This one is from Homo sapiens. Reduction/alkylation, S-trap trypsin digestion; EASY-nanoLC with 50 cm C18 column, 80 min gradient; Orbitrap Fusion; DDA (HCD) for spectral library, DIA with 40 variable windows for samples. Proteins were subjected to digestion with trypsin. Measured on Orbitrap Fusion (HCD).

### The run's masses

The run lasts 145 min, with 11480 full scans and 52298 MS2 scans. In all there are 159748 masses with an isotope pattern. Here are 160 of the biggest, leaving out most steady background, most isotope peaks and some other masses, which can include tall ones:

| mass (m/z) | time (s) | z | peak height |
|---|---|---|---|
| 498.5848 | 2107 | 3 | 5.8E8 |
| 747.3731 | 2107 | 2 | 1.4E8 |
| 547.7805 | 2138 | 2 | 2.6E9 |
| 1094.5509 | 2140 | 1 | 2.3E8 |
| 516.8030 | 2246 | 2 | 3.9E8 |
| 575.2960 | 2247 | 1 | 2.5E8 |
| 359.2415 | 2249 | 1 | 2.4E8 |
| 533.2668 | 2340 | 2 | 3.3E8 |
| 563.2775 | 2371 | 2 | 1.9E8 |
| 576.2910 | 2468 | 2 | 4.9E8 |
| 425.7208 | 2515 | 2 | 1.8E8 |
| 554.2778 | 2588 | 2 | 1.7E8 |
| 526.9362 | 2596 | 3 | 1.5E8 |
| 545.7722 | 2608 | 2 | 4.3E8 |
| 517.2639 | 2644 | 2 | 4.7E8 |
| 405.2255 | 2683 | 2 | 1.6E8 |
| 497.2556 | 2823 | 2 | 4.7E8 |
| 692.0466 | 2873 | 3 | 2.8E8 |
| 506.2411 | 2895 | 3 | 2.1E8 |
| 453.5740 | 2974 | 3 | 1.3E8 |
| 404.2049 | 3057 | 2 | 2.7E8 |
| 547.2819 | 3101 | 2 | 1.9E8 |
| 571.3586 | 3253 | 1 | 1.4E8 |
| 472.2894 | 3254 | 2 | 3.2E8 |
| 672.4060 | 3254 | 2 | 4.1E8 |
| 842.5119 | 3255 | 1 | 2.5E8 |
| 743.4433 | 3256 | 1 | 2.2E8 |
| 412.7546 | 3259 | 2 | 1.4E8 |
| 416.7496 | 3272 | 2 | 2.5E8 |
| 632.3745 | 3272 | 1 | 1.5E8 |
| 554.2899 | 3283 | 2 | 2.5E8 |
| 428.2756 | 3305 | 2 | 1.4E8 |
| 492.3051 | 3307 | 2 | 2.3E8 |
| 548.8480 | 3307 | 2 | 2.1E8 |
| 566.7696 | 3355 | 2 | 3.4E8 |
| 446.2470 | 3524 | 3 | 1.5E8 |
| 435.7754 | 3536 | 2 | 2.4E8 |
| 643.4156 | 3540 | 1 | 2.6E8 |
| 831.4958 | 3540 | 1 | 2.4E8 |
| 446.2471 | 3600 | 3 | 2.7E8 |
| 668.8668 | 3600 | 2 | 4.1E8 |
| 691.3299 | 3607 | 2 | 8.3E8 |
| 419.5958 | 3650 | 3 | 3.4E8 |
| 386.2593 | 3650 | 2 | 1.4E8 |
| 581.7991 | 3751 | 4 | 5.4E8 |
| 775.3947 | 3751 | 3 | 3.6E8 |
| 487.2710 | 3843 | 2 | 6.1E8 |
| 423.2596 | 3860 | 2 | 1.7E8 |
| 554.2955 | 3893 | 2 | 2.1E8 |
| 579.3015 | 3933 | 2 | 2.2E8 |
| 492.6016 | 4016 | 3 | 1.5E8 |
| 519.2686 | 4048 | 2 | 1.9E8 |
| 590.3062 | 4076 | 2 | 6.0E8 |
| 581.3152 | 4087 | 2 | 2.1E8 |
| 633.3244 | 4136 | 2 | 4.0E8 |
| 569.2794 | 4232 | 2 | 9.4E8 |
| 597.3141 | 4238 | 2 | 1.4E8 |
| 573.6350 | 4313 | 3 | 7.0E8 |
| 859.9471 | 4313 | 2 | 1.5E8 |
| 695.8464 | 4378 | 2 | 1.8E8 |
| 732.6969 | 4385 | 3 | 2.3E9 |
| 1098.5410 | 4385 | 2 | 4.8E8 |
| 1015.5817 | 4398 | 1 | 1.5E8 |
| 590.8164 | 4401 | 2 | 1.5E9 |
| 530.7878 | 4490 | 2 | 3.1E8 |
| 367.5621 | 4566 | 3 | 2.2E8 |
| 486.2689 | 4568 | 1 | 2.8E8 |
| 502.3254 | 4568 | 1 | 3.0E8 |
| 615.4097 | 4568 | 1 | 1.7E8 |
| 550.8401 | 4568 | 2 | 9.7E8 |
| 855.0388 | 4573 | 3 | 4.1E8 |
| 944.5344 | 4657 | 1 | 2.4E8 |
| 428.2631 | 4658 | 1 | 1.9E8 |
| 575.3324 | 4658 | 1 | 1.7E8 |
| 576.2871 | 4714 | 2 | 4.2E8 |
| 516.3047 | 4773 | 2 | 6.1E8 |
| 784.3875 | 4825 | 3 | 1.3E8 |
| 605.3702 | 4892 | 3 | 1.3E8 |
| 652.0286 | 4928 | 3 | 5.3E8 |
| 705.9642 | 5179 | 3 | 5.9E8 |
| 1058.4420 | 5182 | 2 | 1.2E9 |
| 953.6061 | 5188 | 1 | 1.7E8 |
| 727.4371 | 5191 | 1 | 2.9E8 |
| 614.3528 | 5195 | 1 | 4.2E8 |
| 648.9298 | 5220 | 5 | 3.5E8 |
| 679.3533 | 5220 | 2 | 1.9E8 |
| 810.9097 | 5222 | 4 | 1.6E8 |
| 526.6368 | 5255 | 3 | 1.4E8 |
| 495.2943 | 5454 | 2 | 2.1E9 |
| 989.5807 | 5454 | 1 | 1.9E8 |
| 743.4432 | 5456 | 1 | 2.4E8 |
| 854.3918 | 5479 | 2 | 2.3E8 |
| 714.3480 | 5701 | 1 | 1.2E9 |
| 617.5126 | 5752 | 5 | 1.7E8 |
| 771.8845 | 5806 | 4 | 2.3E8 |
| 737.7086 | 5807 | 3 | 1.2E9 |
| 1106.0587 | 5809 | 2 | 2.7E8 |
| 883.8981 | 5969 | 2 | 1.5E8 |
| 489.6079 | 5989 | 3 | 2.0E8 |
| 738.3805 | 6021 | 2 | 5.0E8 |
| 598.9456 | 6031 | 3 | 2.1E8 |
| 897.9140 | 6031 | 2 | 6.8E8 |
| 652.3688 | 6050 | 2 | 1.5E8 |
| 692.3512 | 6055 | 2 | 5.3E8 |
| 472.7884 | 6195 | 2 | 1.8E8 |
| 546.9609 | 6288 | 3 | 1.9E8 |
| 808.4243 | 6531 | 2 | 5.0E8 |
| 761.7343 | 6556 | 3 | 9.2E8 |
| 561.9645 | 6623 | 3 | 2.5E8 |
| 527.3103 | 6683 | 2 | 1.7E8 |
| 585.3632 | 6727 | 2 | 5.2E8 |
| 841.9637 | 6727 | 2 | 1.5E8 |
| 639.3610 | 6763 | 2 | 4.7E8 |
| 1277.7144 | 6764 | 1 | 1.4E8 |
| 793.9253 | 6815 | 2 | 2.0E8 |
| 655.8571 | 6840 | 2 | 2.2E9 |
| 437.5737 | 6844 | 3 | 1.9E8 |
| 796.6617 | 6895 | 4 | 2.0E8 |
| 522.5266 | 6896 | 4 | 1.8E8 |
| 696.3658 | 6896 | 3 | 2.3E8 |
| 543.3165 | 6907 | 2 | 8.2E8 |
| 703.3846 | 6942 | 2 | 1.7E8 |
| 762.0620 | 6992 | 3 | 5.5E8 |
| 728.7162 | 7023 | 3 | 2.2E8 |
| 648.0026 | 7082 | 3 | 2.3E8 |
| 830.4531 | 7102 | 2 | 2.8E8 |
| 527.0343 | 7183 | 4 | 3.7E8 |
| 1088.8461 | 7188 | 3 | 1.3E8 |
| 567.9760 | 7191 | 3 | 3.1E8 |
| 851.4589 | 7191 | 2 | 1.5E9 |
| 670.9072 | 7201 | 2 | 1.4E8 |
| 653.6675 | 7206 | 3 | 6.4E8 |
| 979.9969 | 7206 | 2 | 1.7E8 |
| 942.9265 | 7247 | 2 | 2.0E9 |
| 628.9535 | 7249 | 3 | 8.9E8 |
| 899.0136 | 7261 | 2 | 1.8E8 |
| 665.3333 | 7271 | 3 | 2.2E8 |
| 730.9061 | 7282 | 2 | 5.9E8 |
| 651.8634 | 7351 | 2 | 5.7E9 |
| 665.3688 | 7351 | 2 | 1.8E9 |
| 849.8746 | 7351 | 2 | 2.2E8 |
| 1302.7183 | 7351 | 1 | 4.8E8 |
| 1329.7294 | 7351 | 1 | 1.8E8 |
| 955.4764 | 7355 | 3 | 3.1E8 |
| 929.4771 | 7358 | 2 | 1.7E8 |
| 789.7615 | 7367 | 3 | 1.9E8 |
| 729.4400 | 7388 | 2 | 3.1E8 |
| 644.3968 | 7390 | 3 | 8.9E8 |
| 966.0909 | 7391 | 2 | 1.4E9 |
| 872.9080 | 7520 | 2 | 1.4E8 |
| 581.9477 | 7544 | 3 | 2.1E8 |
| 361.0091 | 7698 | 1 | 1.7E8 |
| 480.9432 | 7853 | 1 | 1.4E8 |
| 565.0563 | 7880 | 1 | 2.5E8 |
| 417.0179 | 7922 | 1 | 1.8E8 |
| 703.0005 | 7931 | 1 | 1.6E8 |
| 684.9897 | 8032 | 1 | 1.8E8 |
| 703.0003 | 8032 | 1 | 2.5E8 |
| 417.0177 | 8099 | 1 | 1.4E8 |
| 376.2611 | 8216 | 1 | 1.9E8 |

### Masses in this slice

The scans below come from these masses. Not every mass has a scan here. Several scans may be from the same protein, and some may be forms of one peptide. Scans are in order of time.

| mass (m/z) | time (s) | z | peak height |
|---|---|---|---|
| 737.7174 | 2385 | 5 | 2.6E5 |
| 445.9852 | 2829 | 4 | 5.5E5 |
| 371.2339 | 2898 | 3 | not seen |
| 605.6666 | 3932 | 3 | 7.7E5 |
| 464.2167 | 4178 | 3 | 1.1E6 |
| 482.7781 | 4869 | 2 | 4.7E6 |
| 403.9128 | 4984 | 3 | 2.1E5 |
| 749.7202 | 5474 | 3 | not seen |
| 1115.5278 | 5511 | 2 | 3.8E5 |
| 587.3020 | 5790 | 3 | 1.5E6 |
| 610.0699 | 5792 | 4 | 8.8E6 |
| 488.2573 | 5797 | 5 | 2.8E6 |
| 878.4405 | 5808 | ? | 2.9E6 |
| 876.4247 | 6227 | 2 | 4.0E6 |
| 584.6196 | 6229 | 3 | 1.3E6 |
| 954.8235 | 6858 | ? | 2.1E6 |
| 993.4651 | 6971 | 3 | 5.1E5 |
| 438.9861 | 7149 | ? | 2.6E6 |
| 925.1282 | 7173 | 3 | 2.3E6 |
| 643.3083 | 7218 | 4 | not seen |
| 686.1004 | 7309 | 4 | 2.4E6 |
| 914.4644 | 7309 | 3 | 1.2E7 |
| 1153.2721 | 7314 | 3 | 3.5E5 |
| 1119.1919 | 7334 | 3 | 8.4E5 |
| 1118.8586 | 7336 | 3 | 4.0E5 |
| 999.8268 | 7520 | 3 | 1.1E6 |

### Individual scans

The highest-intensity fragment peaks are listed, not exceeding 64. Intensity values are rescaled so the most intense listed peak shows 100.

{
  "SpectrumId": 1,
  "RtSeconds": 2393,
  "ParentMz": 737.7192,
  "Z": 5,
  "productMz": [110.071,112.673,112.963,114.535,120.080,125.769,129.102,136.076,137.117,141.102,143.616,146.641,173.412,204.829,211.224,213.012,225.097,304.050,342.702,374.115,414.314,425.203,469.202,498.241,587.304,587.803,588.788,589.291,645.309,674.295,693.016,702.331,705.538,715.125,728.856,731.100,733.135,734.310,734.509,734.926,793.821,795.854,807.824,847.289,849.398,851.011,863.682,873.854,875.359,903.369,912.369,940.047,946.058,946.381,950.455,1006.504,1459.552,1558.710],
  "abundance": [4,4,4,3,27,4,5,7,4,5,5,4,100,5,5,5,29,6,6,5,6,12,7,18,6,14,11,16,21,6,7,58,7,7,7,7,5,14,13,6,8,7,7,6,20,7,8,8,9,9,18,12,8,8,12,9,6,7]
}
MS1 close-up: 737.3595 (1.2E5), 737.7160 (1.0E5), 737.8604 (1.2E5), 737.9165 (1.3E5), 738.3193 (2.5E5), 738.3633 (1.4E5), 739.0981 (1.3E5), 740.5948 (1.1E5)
Best candidate: SHQSSYGQHGSGSSQSSGYGQHGSSSGQTFGFGQ(deam)HR
Confidence in the match: 80%
Protein: Filaggrin-2 (FLG2, Q5D862), a common contaminant, if the peptide is right
Assigned peaks:
- 110.071: imm H
- 120.080: imm F
- 136.076: imm Y
- 225.097: b2
- 425.203: y7 2+
- 498.241: y4
- 645.309: y5
- 702.331: y6
- 734.310: precursor-NH3 5+
- 734.509: precursor-NH3 5+ isotope
- 795.854: y15 2+
- 849.398: y7
- 873.854: b18 2+
- 875.359: b8
- 912.369: b28 3+
- 946.058: b29 3+
- 946.381: b19-H2O 2+

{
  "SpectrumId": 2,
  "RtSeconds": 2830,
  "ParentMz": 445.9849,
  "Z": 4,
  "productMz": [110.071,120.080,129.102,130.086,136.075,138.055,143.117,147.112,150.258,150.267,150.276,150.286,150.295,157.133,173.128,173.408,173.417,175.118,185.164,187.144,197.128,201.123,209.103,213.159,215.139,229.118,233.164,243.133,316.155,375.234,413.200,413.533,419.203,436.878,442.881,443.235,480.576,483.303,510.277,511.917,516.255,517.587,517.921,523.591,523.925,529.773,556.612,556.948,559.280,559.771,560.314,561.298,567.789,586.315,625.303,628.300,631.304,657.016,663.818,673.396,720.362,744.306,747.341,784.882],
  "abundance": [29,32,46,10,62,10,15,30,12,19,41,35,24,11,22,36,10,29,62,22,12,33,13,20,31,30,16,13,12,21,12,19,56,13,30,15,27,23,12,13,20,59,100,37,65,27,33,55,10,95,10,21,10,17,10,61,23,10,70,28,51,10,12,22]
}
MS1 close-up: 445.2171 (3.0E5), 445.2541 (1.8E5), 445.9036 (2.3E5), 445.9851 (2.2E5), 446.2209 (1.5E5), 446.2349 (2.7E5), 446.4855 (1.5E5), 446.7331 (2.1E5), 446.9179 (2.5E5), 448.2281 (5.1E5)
Best candidate: IVELAHSGARPC(cam)DISR
Confidence in the match: 99%
Protein: Paired box protein Pax-6 (PAX6, P26367)
Assigned peaks:
- 110.071: imm H
- 175.118: y1
- 185.164: a2
- 213.159: b2
- 375.234: y3
- 419.203: y11 3+
- 442.881: y12 3+
- 480.576: y13 3+
- 516.255: y9 2+
- 523.591: y14 3+
- 523.925: y14 3+ isotope
- 556.612: y15 3+
- 556.948: y15 3+ isotope
- 559.771: y10 2+
- 628.300: y11 2+
- 663.818: y12 2+
- 720.362: y13 2+
- 747.341: y6
- 784.882: y14 2+

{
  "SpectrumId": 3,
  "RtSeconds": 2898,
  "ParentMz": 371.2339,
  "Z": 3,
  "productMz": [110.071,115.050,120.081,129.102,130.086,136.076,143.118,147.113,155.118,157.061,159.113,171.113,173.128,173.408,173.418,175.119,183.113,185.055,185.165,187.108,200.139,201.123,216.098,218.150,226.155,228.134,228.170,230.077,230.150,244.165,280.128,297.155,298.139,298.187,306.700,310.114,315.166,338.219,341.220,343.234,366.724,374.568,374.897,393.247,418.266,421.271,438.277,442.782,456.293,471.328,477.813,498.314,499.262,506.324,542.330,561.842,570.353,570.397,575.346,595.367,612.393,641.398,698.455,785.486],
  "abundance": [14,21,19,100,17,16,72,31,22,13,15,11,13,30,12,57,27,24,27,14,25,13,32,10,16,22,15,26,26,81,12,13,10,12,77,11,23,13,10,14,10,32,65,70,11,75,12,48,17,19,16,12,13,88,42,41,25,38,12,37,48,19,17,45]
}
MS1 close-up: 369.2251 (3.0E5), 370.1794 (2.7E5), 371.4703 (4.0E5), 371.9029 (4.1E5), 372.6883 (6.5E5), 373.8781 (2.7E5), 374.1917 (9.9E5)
Best candidate: GGIVSQVKVPK
Confidence in the match: 99%
Protein: Ubiquitin-like modifier-activating enzyme 1 (UBA1, P22314)
Assigned peaks:
- 115.050: b2
- 129.102: y1-H2O
- 130.086: y1-NH3
- 147.113: y1
- 200.139: a3
- 226.155: y2-H2O
- 228.134: b3
- 244.165: y2
- 297.155: int. VSQ-H2O
- 315.166: int. VSQ
- 341.220: y6-NH3 2+
- 343.234: y3
- 393.247: y7 2+
- 442.782: y8 2+
- 471.328: y4
- 570.397: y5
- 698.455: y6
- 785.486: y7

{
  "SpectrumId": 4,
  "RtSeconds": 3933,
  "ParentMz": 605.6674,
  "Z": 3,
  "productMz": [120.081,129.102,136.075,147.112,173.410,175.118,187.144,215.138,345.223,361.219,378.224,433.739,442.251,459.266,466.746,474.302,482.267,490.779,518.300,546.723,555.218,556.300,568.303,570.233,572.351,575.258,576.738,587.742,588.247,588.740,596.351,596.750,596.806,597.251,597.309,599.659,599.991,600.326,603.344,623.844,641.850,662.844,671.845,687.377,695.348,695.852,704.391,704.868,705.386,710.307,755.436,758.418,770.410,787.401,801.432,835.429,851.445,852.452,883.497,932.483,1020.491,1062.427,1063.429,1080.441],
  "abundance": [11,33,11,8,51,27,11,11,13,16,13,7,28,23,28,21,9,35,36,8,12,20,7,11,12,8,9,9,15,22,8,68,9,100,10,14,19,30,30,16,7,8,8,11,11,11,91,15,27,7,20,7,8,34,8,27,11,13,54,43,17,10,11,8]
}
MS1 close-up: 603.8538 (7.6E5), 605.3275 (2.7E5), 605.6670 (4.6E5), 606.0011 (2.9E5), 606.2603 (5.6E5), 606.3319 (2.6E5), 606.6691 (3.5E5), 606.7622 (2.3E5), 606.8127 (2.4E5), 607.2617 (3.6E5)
Best candidate: LKERLDQPMTEIVSR
Confidence in the match: 99%
Protein: Ubiquitin-like modifier-activating enzyme 1 (UBA1, P22314)
Assigned peaks:
- 175.118: y1
- 361.219: y3
- 378.224: b6 2+
- 433.739: b7-NH3 2+
- 442.251: b7 2+
- 466.746: y8 2+
- 474.302: y4
- 482.267: b8-NH3 2+
- 490.779: b8 2+
- 556.300: b9 2+
- 599.659: precursor-H2O 3+
- 599.991: precursor-NH3 3+
- 600.326: precursor-NH3 3+ isotope
- 603.344: y5
- 704.391: y6
- 755.436: b6
- 787.401: y13 2+
- 835.429: y7
- 851.445: y14 2+
- 883.497: b7
- 932.483: y8

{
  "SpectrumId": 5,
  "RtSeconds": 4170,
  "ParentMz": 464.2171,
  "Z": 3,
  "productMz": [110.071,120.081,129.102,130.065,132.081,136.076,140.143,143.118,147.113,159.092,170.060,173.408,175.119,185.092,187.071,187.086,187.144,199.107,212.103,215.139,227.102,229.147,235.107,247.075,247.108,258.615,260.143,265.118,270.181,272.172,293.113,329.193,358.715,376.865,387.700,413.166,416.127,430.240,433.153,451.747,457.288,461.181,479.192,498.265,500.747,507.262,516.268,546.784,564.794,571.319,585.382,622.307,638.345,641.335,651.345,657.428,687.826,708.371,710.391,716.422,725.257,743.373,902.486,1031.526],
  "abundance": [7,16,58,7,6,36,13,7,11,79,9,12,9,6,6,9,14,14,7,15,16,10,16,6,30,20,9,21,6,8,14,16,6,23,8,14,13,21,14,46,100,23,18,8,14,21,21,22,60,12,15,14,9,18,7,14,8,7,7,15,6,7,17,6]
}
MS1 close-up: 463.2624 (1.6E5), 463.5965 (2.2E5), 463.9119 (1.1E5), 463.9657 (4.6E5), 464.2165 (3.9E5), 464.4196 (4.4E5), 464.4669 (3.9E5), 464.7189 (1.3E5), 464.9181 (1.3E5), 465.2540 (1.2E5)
Best candidate: M(ox)DPEGEMKPGRK
Confidence in the match: 90%
Protein: Activated RNA polymerase II transcriptional coactivator p15 (SUB1, P53999)
Assigned peaks:
- 129.102: y1-H2O
- 147.113: y1
- 229.147: y4 2+
- 358.715: y6 2+
- 376.865: y10 3+
- 413.166: int. PEGE
- 451.747: y8 2+
- 457.288: y4
- 507.262: y9-H2O 2+
- 516.268: y9 2+
- 564.794: y10 2+
- 585.382: y5
- 622.307: y11 2+
- 716.422: y6
- 902.486: y8
- 1031.526: y9

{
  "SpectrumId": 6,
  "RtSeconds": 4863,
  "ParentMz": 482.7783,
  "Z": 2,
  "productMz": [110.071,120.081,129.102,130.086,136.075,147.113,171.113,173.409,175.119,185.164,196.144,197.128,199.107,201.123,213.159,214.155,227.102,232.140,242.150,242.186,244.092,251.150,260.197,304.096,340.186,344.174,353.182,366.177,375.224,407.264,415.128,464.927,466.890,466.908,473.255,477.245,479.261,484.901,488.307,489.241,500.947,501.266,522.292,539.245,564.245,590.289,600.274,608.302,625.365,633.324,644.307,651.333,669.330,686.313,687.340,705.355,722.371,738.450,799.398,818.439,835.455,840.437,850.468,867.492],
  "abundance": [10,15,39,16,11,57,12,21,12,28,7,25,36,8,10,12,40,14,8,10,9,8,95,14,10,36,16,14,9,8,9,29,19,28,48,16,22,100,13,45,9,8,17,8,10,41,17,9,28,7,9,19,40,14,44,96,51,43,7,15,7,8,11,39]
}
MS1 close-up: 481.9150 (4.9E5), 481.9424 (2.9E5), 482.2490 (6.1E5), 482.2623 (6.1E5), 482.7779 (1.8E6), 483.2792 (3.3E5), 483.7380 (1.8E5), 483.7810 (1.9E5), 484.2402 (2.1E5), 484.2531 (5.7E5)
Best candidate: PELHLDIK
Confidence in the match: 99%
Protein: Interleukin enhancer-binding factor 2 (ILF2, Q12905)
Assigned peaks:
- 110.071: imm H
- 129.102: y1-H2O
- 130.086: y1-NH3
- 147.113: y1
- 199.107: a2
- 227.102: b2
- 242.186: y2-H2O
- 251.150: int. LH
- 260.197: y2
- 340.186: b3
- 344.174: b6-H2O 2+
- 353.182: b6 2+
- 366.177: int. HLD
- 375.224: y3
- 477.245: b4
- 479.261: int. LHLD
- 488.307: y4
- 625.365: y5
- 687.340: b6-H2O
- 705.355: b6
- 738.450: y6
- 818.439: b7
- 850.468: y7-NH3
- 867.492: y7

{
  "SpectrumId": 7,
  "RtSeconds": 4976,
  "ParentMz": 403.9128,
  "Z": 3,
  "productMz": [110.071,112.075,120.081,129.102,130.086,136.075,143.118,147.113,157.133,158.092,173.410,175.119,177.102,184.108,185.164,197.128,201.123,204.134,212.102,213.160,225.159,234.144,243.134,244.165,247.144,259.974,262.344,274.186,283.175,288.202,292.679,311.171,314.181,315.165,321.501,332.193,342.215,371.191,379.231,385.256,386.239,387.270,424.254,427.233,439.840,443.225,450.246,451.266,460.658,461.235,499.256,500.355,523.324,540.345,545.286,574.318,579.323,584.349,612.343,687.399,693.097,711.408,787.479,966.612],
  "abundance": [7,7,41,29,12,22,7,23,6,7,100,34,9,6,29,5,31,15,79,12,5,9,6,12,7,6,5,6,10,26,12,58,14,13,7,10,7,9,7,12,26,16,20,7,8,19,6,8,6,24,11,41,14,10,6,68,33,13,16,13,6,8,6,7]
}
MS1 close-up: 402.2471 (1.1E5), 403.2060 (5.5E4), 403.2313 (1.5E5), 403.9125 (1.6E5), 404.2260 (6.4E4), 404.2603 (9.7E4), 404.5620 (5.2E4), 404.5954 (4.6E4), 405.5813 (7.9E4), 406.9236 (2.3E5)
Best candidate: IVPNVLLEQGK
Confidence in the match: 99%
Protein: Citrate synthase, mitochondrial (CS, O75390)
Assigned peaks:
- 129.102: y1-H2O
- 130.086: y1-NH3
- 147.113: y1
- 185.164: a2
- 204.134: y2
- 213.160: b2
- 311.171: int. VPN
- 314.181: y3-H2O
- 315.165: y3-NH3
- 332.193: y3
- 371.191: int. LEQ
- 424.254: b4
- 443.225: y4-H2O
- 461.235: y4
- 523.324: b5
- 574.318: y5
- 687.399: y6

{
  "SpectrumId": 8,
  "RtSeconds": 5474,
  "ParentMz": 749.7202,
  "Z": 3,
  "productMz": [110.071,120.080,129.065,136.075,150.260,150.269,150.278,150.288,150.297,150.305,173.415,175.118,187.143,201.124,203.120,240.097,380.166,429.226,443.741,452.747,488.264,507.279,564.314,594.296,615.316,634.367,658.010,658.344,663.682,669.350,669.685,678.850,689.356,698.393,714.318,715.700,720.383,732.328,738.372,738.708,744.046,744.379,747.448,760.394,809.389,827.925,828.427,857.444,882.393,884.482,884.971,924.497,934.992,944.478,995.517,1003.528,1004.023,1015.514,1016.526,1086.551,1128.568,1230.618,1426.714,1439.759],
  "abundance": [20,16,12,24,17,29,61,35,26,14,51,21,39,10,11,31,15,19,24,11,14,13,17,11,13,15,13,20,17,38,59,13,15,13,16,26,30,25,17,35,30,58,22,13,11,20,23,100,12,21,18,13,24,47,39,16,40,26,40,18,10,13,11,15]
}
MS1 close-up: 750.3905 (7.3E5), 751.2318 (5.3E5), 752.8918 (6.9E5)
Best candidate: (ac)-SQPPIGGAAPATAAASPAAAATEAR
Confidence in the match: 90%
Protein: Microtubule cross-linking factor 3 (MTCL3, Q5TF21)
Assigned peaks:
- 175.118: y1
- 240.097: b2-H2O
- 429.226: y9 2+
- 689.356: y7
- 744.046: precursor-NH3 3+
- 744.379: precursor-NH3 3+ isotope
- 760.394: y8
- 857.444: y9
- 944.478: y10
- 995.517: y23 2+
- 1015.514: y11
- 1086.551: y12
- 1426.714: y16
Another precursor seems to contribute: NQHTLSQPLTDEHLQALFR [z=3] - b3 380.166, b5 594.296, y5 634.367, y6 747.448, b7 809.389, y12 1439.759

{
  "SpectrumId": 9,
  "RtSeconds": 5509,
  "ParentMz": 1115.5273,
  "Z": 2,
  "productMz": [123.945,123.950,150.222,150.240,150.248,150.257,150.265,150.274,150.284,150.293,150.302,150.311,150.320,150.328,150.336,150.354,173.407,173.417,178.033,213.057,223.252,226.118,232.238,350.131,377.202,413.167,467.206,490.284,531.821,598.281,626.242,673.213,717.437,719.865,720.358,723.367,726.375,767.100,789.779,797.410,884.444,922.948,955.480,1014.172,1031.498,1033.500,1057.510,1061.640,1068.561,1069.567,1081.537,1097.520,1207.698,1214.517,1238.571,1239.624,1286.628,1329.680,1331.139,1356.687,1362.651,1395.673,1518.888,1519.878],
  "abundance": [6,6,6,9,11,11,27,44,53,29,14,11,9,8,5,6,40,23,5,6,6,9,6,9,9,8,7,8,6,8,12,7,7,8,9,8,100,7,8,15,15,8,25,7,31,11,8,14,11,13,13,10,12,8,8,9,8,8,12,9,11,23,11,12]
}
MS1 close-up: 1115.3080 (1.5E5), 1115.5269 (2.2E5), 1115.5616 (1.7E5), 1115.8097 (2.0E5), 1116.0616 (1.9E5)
Best candidate: not identified

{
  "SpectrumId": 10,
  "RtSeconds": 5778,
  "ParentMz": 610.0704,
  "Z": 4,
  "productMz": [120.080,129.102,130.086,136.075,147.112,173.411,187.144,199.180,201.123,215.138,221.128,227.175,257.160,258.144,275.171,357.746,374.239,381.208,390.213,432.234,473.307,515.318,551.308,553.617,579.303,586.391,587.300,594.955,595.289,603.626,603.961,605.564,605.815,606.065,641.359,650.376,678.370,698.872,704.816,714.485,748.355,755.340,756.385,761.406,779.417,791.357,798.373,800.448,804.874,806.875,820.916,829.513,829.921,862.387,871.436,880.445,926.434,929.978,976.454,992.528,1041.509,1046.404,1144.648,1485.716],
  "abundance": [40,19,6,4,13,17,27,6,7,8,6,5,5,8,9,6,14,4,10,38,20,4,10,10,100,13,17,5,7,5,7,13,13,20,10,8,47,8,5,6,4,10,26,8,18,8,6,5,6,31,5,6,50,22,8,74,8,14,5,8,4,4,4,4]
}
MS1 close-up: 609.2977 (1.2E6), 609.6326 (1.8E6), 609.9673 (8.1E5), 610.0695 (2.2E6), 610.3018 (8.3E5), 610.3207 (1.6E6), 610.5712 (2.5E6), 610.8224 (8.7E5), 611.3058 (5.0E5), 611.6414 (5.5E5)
Best candidate: RGFAFVTFDDHDTVDKIVVQK
Confidence in the match: 99%
Protein: Heterogeneous nuclear ribonucleoprotein A3 (HNRNPA3, P51991)
Assigned peaks:
- 120.080: imm F
- 129.102: y1-H2O
- 130.086: y1-NH3
- 147.112: y1
- 201.123: int. VT
- 257.160: y2-H2O
- 258.144: y2-NH3
- 275.171: y2
- 357.746: y6 2+
- 374.239: y3
- 381.208: b7-H2O 2+
- 390.213: b7 2+
- 432.234: b4
- 473.307: y4
- 515.318: y9 2+
- 551.308: a5
- 553.617: y14 3+
- 579.303: b5
- 586.391: y5
- 587.300: y15 3+
- 605.564: precursor-H2O 4+
- 605.815: precursor-NH3 4+
- 606.065: precursor-NH3 4+ isotope
- 641.359: y11 2+
- 650.376: a6
- 678.370: b6
- 698.872: y12 2+
- 704.816: b12 2+
- 714.485: y6
- 755.340: b13 2+
- 756.385: y13 2+
- 761.406: b7-H2O
- 779.417: b7
- 804.874: b14 2+
- 820.916: y14-H2O 2+
- 829.513: y7
- 829.921: y14 2+
- 862.387: b15 2+
- 871.436: y15-H2O 2+
- 880.445: y15 2+
- 926.434: b16 2+
- 929.978: y16 2+
- 1041.509: b9
- 1144.648: y10

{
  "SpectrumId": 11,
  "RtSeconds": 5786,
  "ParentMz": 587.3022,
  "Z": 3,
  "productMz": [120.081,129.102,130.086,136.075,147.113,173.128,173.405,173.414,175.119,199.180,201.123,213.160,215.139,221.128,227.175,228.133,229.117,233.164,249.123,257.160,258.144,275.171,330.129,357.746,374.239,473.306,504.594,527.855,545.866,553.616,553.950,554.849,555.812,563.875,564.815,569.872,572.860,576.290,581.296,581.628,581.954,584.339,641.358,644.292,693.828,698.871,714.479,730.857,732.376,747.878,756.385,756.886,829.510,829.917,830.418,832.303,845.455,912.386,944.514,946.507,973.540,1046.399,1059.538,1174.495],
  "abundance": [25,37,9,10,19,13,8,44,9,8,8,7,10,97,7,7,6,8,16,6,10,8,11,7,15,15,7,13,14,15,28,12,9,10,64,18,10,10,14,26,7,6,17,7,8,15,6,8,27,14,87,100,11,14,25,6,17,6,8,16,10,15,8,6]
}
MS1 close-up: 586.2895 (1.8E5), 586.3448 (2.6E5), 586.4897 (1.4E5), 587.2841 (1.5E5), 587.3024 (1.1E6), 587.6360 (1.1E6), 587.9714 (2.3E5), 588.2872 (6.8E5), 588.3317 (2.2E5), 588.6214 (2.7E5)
Against scan 10, this peptide measures about 677.37 Da lighter. Shared peaks include scan 10's y6, y6 2+, y7, y11 2+, y12 2+, y13 2+, y14 2+ and y14 3+.
Best candidate: TFDDHDTVDKIVVQK
Confidence in the match: 99%
Protein: Heterogeneous nuclear ribonucleoprotein A3 (HNRNPA3, P51991)
Assigned peaks:
- 120.081: imm F
- 129.102: y1-H2O
- 130.086: y1-NH3
- 147.113: y1
- 173.128: int. TV-CO
- 201.123: int. TV
- 213.160: int. IV
- 221.128: a2
- 228.133: int. VQ
- 249.123: b2
- 257.160: y2-H2O
- 258.144: y2-NH3
- 275.171: y2
- 357.746: y6 2+
- 374.239: y3
- 473.306: y4
- 504.594: y13 3+
- 553.616: y14 3+
- 553.950: y14 3+ isotope
- 581.296: precursor-H2O 3+
- 581.628: precursor-NH3 3+
- 641.358: y11 2+
- 644.292: b11 2+
- 693.828: b12 2+
- 698.871: y12 2+
- 714.479: y6
- 747.878: y13-NH3 2+
- 756.385: y13 2+
- 756.886: y13 2+ isotope
- 829.510: y7
- 829.917: y14 2+
- 830.418: y14 2+ isotope
- 832.303: b7
- 1046.399: b9
- 1174.495: b10

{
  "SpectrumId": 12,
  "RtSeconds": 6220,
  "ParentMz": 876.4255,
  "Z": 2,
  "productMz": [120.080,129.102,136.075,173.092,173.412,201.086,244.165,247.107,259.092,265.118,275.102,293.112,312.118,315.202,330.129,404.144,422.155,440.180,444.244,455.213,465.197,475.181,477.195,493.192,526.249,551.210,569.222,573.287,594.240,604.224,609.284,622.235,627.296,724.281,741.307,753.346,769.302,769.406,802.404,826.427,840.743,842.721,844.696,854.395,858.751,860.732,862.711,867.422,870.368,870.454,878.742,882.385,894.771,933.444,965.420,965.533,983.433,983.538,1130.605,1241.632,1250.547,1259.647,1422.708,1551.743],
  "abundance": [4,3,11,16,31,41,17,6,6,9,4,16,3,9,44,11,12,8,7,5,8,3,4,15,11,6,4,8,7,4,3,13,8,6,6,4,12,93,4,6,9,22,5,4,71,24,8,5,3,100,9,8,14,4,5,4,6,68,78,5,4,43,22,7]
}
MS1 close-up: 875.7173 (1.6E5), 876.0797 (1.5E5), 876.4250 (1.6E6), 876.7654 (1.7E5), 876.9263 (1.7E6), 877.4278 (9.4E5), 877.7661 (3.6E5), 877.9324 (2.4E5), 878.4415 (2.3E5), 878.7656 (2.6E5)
Best candidate: AEEYEFLTPVEEAPK
Confidence in the match: 99%
Protein: Rho GDP-dissociation inhibitor 1 (ARHGDIA, P52565)
Assigned peaks:
- 120.080: imm F
- 129.102: y1-H2O
- 136.075: imm Y
- 173.092: a2
- 201.086: b2
- 244.165: y2
- 259.092: int. EE
- 265.118: int. EY-CO
- 275.102: int. EY-H2O
- 293.112: int. EY
- 312.118: b3-H2O
- 315.202: y3
- 330.129: b3
- 404.144: int. EEY-H2O
- 422.155: int. EEY
- 440.180: int. YEF
- 444.244: y4
- 455.213: int. PVEE
- 465.197: a4
- 475.181: b4-H2O
- 493.192: b4
- 526.249: int. PVEEA
- 569.222: int. EYEF
- 573.287: y5
- 594.240: a5
- 604.224: b5-H2O
- 622.235: b5
- 741.307: a6
- 769.302: b6
- 769.406: y7
- 854.395: a7
- 867.422: precursor-H2O 2+
- 870.454: y8
- 882.385: b7
- 965.420: b8-H2O
- 965.533: y9-H2O
- 983.433: b8
- 983.538: y9
- 1130.605: y10
- 1241.632: y11-H2O
- 1259.647: y11
- 1422.708: y12
- 1551.743: y13

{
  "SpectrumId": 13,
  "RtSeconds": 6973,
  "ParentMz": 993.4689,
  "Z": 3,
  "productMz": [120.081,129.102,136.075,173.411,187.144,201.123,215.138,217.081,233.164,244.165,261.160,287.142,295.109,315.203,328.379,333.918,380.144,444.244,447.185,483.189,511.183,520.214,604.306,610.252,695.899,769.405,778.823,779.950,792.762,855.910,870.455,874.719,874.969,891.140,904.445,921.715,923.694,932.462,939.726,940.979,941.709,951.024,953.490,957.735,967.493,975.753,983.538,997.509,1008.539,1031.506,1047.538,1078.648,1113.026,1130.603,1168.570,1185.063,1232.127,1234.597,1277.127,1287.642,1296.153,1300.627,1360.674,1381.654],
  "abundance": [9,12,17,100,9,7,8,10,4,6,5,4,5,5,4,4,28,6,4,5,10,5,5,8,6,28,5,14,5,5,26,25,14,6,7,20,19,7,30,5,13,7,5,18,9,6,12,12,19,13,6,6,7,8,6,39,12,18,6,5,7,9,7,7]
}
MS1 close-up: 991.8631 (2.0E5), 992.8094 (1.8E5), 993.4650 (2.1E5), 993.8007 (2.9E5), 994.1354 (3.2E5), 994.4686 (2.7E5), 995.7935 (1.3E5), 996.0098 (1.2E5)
Relative to scan 12, this peptide measures about 1226.55 Da heavier. The peaks in common include that scan's y2, y3, y4, y7, y8, y9 and y10.
Best candidate: TDYMVGSYGPRAEEYEFLTPVEEAPK
Confidence in the match: 99%
Protein: Rho GDP-dissociation inhibitor 1 (ARHGDIA, P52565)
Assigned peaks:
- 120.081: imm F
- 129.102: y1-H2O
- 136.075: imm Y
- 217.081: b2
- 244.165: y2
- 315.203: y3
- 380.144: b3
- 444.244: y4
- 483.189: a4
- 511.183: b4
- 610.252: b5
- 769.405: y7
- 870.455: y8
- 983.538: y9
- 1031.506: y18 2+
- 1130.603: y10
- 1185.063: y21 2+
- 1234.597: y22 2+
- 1381.654: y24 2+

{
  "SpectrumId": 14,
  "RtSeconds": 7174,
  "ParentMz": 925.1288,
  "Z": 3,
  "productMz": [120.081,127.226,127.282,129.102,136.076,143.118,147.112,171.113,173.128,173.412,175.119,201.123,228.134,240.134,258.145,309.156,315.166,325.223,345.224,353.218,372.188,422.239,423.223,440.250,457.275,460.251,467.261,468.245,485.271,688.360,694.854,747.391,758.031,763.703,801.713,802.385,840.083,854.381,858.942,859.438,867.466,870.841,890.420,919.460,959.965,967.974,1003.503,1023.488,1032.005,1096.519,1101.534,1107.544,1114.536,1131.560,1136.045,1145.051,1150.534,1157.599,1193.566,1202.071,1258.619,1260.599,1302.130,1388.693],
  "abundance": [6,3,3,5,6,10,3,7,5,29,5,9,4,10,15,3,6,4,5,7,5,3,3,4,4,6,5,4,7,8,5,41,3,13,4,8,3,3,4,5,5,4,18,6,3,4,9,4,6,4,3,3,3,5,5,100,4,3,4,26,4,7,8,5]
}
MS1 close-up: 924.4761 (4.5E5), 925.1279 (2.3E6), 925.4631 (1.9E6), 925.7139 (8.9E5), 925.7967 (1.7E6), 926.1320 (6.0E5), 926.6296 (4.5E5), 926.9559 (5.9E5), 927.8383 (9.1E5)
Best candidate: GISLNPEQW(diox)SQLKEQISDIDDAVR
Confidence in the match: 90%
Protein: Activated RNA polymerase II transcriptional coactivator p15 (SUB1, P53999)
Assigned peaks:
- 143.118: a2
- 171.113: b2
- 173.128: int. IS-CO
- 175.119: y1
- 201.123: int. IS
- 228.134: int. LN
- 240.134: b3-H2O
- 258.145: b3
- 315.166: int. SLN
- 345.224: y3
- 353.218: b4-H2O
- 457.275: a5
- 460.251: y4
- 467.261: b5-H2O
- 468.245: b5-NH3
- 485.271: b5
- 688.360: y6
- 694.854: y12 2+
- 858.942: y15 2+
- 859.438: y15 2+ isotope
- 890.420: y8
- 967.974: y16 2+
- 1003.503: y9
- 1023.488: y17-NH3 2+
- 1032.005: y17 2+
- 1096.519: y18 2+
- 1114.536: y10-NH3
- 1131.560: y10
- 1136.045: y19-H2O 2+
- 1145.051: y19 2+
- 1193.566: y20-NH3 2+
- 1202.071: y20 2+
- 1258.619: y21 2+
- 1260.599: y11
- 1302.130: y22 2+
- 1388.693: y12

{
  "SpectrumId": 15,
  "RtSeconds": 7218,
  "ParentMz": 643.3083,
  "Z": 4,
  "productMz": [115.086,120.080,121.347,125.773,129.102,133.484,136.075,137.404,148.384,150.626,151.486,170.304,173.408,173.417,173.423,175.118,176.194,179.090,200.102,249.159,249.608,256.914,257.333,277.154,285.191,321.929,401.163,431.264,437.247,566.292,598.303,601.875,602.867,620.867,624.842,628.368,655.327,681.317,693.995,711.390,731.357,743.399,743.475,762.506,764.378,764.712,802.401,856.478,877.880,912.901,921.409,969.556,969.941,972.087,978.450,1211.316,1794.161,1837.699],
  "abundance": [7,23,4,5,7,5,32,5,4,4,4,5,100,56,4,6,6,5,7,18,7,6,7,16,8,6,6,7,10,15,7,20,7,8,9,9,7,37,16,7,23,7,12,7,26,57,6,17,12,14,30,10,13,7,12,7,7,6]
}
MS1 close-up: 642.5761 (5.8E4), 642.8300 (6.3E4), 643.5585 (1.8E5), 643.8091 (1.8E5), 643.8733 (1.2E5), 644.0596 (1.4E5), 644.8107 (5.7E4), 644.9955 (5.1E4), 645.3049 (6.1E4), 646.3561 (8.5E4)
Best candidate: AAGLATMISTMRPDIDNMDEYVR
Confidence in the match: 90%
Protein: Splicing factor 3B subunit 1 (SF3B1, O75533)
Assigned peaks:
- 115.086: a2
- 136.075: imm Y
- 175.118: y1
- 200.102: b3
- 437.247: y3
- 566.292: y4
- 598.303: b7-H2O
- 681.317: y5
- 711.390: b8-H2O
- 912.901: y15-NH3 2+
- 921.409: y15 2+

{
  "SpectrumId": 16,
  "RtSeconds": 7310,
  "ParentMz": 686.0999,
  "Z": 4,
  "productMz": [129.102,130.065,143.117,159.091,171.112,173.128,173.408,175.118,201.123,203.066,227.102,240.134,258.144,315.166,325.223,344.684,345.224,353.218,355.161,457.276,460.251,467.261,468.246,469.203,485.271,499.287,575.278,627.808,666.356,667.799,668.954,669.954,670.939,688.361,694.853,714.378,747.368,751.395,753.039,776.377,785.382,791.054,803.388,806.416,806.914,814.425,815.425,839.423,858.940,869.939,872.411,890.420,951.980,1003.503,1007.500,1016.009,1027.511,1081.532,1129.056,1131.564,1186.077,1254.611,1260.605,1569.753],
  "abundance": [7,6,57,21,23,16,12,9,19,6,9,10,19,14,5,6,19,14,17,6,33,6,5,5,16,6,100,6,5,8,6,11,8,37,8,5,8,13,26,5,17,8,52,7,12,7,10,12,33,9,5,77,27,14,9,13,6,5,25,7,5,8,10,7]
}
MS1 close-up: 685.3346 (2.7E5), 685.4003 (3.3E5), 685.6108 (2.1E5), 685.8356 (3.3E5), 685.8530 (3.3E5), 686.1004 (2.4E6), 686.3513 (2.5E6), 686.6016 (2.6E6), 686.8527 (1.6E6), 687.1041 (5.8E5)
Relative to scan 14, the neutral mass is about 31.99 Da lighter. Shared peaks include that scan's y4, y6, y8, y9, y10, y11, y12 2+ and y15 2+. Shifted by that mass, divided by the ion's charge: that scan's y16 2+ to 951.980, y17 2+ to 1016.009, y19 2+ to 1129.056, y20 2+ to 1186.077.
Best candidate: GISLNPEQWSQLKEQISDIDDAVR
Confidence in the match: 99%
Protein: Activated RNA polymerase II transcriptional coactivator p15 (SUB1, P53999)
Assigned peaks:
- 143.117: a2
- 159.091: imm W
- 171.112: b2
- 173.128: int. IS-CO
- 175.118: y1
- 201.123: int. IS
- 203.066: int. SD
- 227.102: int. PE
- 240.134: b3-H2O
- 258.144: b3
- 315.166: int. SLN
- 344.684: y6 2+
- 345.224: y3
- 353.218: b4-H2O
- 355.161: int. PEQ
- 457.276: a5
- 460.251: y4
- 467.261: b5-H2O
- 468.246: b5-NH3
- 469.203: int. NPEQ
- 485.271: b5
- 499.287: int. QLKE
- 575.278: y5
- 688.361: y6
- 694.853: y12 2+
- 751.395: y13 2+
- 753.039: y19 3+
- 785.382: y7-H2O
- 791.054: y20 3+
- 803.388: y7
- 806.416: y14-H2O 2+
- 806.914: y14-NH3 2+
- 815.425: y14 2+
- 839.423: b8
- 858.940: y15 2+
- 869.939: b15 2+
- 872.411: y8-H2O
- 890.420: y8
- 951.980: y16 2+
- 1003.503: y9
- 1007.500: b9-H2O
- 1016.009: y17 2+
- 1027.511: b18 2+
- 1129.056: y19 2+
- 1131.564: y10
- 1186.077: y20 2+
- 1260.605: y11

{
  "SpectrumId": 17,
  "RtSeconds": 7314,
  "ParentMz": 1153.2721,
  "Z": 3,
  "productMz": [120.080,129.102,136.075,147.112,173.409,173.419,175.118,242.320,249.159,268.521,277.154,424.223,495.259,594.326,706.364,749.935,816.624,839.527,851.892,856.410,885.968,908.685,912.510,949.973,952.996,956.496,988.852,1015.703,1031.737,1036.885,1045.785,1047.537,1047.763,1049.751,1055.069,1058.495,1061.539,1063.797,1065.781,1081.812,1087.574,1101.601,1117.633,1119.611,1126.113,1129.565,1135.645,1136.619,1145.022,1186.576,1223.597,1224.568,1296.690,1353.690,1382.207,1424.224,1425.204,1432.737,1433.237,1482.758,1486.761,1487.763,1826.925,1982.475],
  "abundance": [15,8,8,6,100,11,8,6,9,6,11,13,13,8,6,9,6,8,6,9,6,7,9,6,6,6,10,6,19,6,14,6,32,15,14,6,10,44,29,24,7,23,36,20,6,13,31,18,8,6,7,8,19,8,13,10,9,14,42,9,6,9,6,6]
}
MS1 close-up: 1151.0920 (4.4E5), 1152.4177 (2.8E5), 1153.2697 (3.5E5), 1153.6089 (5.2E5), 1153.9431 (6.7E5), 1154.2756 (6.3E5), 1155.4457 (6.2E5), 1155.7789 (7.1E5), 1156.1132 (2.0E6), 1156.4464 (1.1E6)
Best candidate: YLFAVTGNGLANQGNNPEVQ(deam)VDTSKPDILILR
Confidence in the match: 65%
Competing matches: YLFAVTGNGLANQGN(deam)NPEVQVDTSKPDILILR (10%)
Protein: Glypican-4 (GPC4, O75487), if the peptide is right
Assigned peaks (first sequence):
- 120.080: imm F
- 136.075: imm Y
- 175.118: y1
- 249.159: a2
- 277.154: b2
- 424.223: b3
- 495.259: b4
- 594.326: b5
- 749.935: y13 2+
- 839.527: y7
- 912.510: y16 2+
- 1055.069: y19 2+
- 1296.690: y24 2+
- 1353.690: y25 2+
- 1382.207: y26 2+
- 1424.224: y27-NH3 2+
- 1432.737: y27 2+
- 1433.237: y27 2+ isotope

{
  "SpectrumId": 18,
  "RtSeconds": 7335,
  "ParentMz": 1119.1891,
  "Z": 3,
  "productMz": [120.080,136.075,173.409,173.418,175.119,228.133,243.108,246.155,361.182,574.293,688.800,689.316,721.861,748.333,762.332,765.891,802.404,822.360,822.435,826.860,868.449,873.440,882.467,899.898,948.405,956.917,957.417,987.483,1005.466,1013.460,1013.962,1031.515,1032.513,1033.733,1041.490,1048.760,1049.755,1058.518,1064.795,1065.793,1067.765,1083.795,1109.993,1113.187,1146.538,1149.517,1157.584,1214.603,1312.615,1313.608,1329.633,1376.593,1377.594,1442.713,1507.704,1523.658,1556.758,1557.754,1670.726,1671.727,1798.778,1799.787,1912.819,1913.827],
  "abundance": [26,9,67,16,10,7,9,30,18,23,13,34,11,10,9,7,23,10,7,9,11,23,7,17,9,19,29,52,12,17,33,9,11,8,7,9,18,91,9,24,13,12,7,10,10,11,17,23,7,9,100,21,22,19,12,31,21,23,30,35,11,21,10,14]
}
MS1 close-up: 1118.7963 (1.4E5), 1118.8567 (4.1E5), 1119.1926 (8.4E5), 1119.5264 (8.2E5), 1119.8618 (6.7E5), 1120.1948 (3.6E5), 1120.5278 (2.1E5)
Best candidate: VGPDTERIYDDDFFQNLDGVANALDNVDAR via the M+1 peak
Confidence in the match: 80%
Competing matches: VGPDTERIYDDDFFQN(deam)LDGVANALDNVDAR (5%)
Protein: Ubiquitin-like modifier-activating enzyme 1 (UBA1, P22314)
Assigned peaks (first sequence):
- 120.080: imm F
- 136.075: imm Y
- 175.119: y1
- 228.133: int. NL
- 243.108: int. QN
- 246.155: y2
- 361.182: y3
- 574.293: y5
- 688.800: b12 2+
- 689.316: y6
- 721.861: y14 2+
- 762.332: b13 2+
- 802.404: y7
- 826.860: b14-H2O 2+
- 868.449: b8
- 873.440: y8
- 899.898: b15 2+
- 948.405: b16-NH3 2+
- 956.917: b16 2+
- 957.417: b16 2+ isotope
- 987.483: y9
- 1013.460: b17 2+
- 1013.962: b17 2+ isotope
- 1031.515: b9
- 1032.513: b9 isotope
- 1041.490: y10-NH3
- 1058.518: y10
- 1146.538: b10
- 1157.584: y11
- 1214.603: y12
- 1312.615: y13-NH3
- 1313.608: y13-NH3 isotope
- 1329.633: y13
- 1376.593: b12
- 1377.594: b12 isotope
- 1442.713: y14
- 1523.658: b13
- 1556.758: y15
- 1557.754: y15 isotope
- 1670.726: b14
- 1671.727: b14 isotope
- 1798.778: b15
- 1799.787: b15 isotope
- 1912.819: b16
- 1913.827: b16 isotope

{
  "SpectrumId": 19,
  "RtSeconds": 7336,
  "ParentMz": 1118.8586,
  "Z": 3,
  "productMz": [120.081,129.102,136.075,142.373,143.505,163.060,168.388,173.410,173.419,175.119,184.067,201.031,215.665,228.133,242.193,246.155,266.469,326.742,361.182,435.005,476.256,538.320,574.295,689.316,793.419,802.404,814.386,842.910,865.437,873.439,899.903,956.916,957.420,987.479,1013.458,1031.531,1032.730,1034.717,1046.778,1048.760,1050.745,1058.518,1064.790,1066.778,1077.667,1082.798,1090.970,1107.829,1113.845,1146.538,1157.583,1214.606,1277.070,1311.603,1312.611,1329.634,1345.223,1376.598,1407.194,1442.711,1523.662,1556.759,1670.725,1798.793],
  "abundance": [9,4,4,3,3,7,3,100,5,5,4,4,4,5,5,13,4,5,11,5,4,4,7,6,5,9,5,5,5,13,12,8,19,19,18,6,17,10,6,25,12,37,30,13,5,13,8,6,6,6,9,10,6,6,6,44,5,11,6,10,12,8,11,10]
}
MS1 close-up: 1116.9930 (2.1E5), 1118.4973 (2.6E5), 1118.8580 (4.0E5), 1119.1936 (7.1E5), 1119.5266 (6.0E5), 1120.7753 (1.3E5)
Best candidate: VGPDTERIYDDDFFQNLDGVANALDNVDAR
Confidence in the match: 99%
Protein: Ubiquitin-like modifier-activating enzyme 1 (UBA1, P22314)
Assigned peaks:
- 120.081: imm F
- 129.102: a2
- 136.075: imm Y
- 175.119: y1
- 228.133: int. NL
- 246.155: y2
- 361.182: y3
- 574.295: y5
- 689.316: y6
- 802.404: y7
- 842.910: y16 2+
- 873.439: y8
- 899.903: b15 2+
- 956.916: b16 2+
- 987.479: y9
- 1013.458: b17 2+
- 1058.518: y10
- 1090.970: b19-NH3 2+
- 1146.538: b10
- 1157.583: y11
- 1214.606: y12
- 1277.070: b23 2+
- 1312.611: y13-NH3
- 1329.634: y13
- 1376.598: b12
- 1442.711: y14
- 1523.662: b13
- 1556.759: y15
- 1670.725: b14
- 1798.793: b15

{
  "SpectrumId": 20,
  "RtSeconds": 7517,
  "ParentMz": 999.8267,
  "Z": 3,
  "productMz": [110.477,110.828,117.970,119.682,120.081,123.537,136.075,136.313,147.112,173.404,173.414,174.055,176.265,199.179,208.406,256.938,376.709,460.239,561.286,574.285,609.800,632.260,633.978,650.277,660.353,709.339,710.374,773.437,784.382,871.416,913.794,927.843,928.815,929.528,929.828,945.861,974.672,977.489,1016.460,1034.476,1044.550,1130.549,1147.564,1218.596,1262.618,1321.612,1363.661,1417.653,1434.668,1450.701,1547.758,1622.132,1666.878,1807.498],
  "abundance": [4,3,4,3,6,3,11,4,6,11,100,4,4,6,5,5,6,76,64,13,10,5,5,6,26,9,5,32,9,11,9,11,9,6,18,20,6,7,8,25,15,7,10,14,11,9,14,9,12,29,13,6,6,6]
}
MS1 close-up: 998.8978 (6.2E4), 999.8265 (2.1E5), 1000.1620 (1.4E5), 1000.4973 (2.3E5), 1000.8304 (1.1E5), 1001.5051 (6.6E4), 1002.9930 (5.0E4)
Best candidate: ILGQEGDASYLASEISTW(diox)DGVIVTPSEK
Confidence in the match: 90%
Protein: Interleukin enhancer-binding factor 2 (ILF2, Q12905)
Assigned peaks:
- 136.075: imm Y
- 147.112: y1
- 199.179: a2
- 460.239: y4
- 561.286: y5
- 660.353: y6
- 773.437: y7
- 784.382: b8
- 871.416: b9
- 929.528: y9
- 1016.460: b10-H2O
- 1034.476: b10
- 1044.550: y10
- 1147.564: b11
- 1218.596: b12
- 1262.618: y11
- 1363.661: y12
- 1417.653: b14-NH3
- 1434.668: b14
- 1450.701: y13
- 1547.758: b15

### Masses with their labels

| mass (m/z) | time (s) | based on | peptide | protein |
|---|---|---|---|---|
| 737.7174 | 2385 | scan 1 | SHQSSYGQHGSGSSQSSGYGQHGSSSGQTFGFGQ(deam)HR (uncertain) | FLG2, a contaminant, if the peptide is right |
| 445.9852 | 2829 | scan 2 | IVELAHSGARPC(cam)DISR | PAX6 |
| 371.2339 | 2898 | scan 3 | GGIVSQVKVPK | UBA1 |
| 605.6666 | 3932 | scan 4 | LKERLDQPMTEIVSR | UBA1 |
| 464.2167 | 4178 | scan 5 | M(ox)DPEGEMKPGRK | SUB1 |
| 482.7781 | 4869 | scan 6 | PELHLDIK | ILF2 |
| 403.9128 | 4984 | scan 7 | IVPNVLLEQGK | CS |
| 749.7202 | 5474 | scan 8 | (ac)-SQPPIGGAAPATAAASPAAAATEAR | MTCL3 |
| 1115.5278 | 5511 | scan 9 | no label | - |
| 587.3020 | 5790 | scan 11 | TFDDHDTVDKIVVQK | HNRNPA3 |
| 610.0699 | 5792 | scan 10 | RGFAFVTFDDHDTVDKIVVQK | HNRNPA3 |
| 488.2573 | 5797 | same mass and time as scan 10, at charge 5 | RGFAFVTFDDHDTVDKIVVQK | HNRNPA3 |
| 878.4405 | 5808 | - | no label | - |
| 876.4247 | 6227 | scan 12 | AEEYEFLTPVEEAPK | ARHGDIA |
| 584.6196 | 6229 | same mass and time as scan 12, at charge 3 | AEEYEFLTPVEEAPK | ARHGDIA |
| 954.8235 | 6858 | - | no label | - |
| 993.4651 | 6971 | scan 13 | TDYMVGSYGPRAEEYEFLTPVEEAPK | ARHGDIA |
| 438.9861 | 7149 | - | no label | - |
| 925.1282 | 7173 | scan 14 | GISLNPEQW(diox)SQLKEQISDIDDAVR | SUB1 |
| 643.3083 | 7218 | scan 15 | AAGLATMISTMRPDIDNMDEYVR | SF3B1 |
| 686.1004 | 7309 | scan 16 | GISLNPEQWSQLKEQISDIDDAVR | SUB1 |
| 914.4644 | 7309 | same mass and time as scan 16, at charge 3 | GISLNPEQWSQLKEQISDIDDAVR | SUB1 |
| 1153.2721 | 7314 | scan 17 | YLFAVTGNGLANQGNNPEVQ(deam)VDTSKPDILILR (uncertain) | GPC4, if the peptide is right |
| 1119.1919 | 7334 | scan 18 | VGPDTERIYDDDFFQNLDGVANALDNVDAR via the M+1 peak (uncertain) | UBA1 |
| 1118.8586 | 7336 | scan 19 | VGPDTERIYDDDFFQNLDGVANALDNVDAR | UBA1 |
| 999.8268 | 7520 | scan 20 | ILGQEGDASYLASEISTW(diox)DGVIVTPSEK | ILF2 |

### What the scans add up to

- Scans 3, 4, 18 and 19: 3 peptides of Ubiquitin-like modifier-activating enzyme 1 (UBA1, P22314). These scans cover residues 289-299, 552-581 and 1007-1021 of its 1058 residues.
- Scans 5, 14 and 16: 2 peptides of Activated RNA polymerase II transcriptional coactivator p15 (SUB1, P53999). These scans cover residues 90-125 of its 127 residues.
- Scans 6 and 20: 2 peptides of Interleukin enhancer-binding factor 2 (ILF2, Q12905). These scans cover residues 189-196 and 329-356 of its 390 residues.
- Scans 10 and 11: 2 peptides of Heterogeneous nuclear ribonucleoprotein A3 (HNRNPA3, P51991). These scans cover residues 167-187 of its 378 residues.
- Scans 12 and 13: 2 peptides of Rho GDP-dissociation inhibitor 1 (ARHGDIA, P52565). These scans cover residues 142-167 of its 204 residues.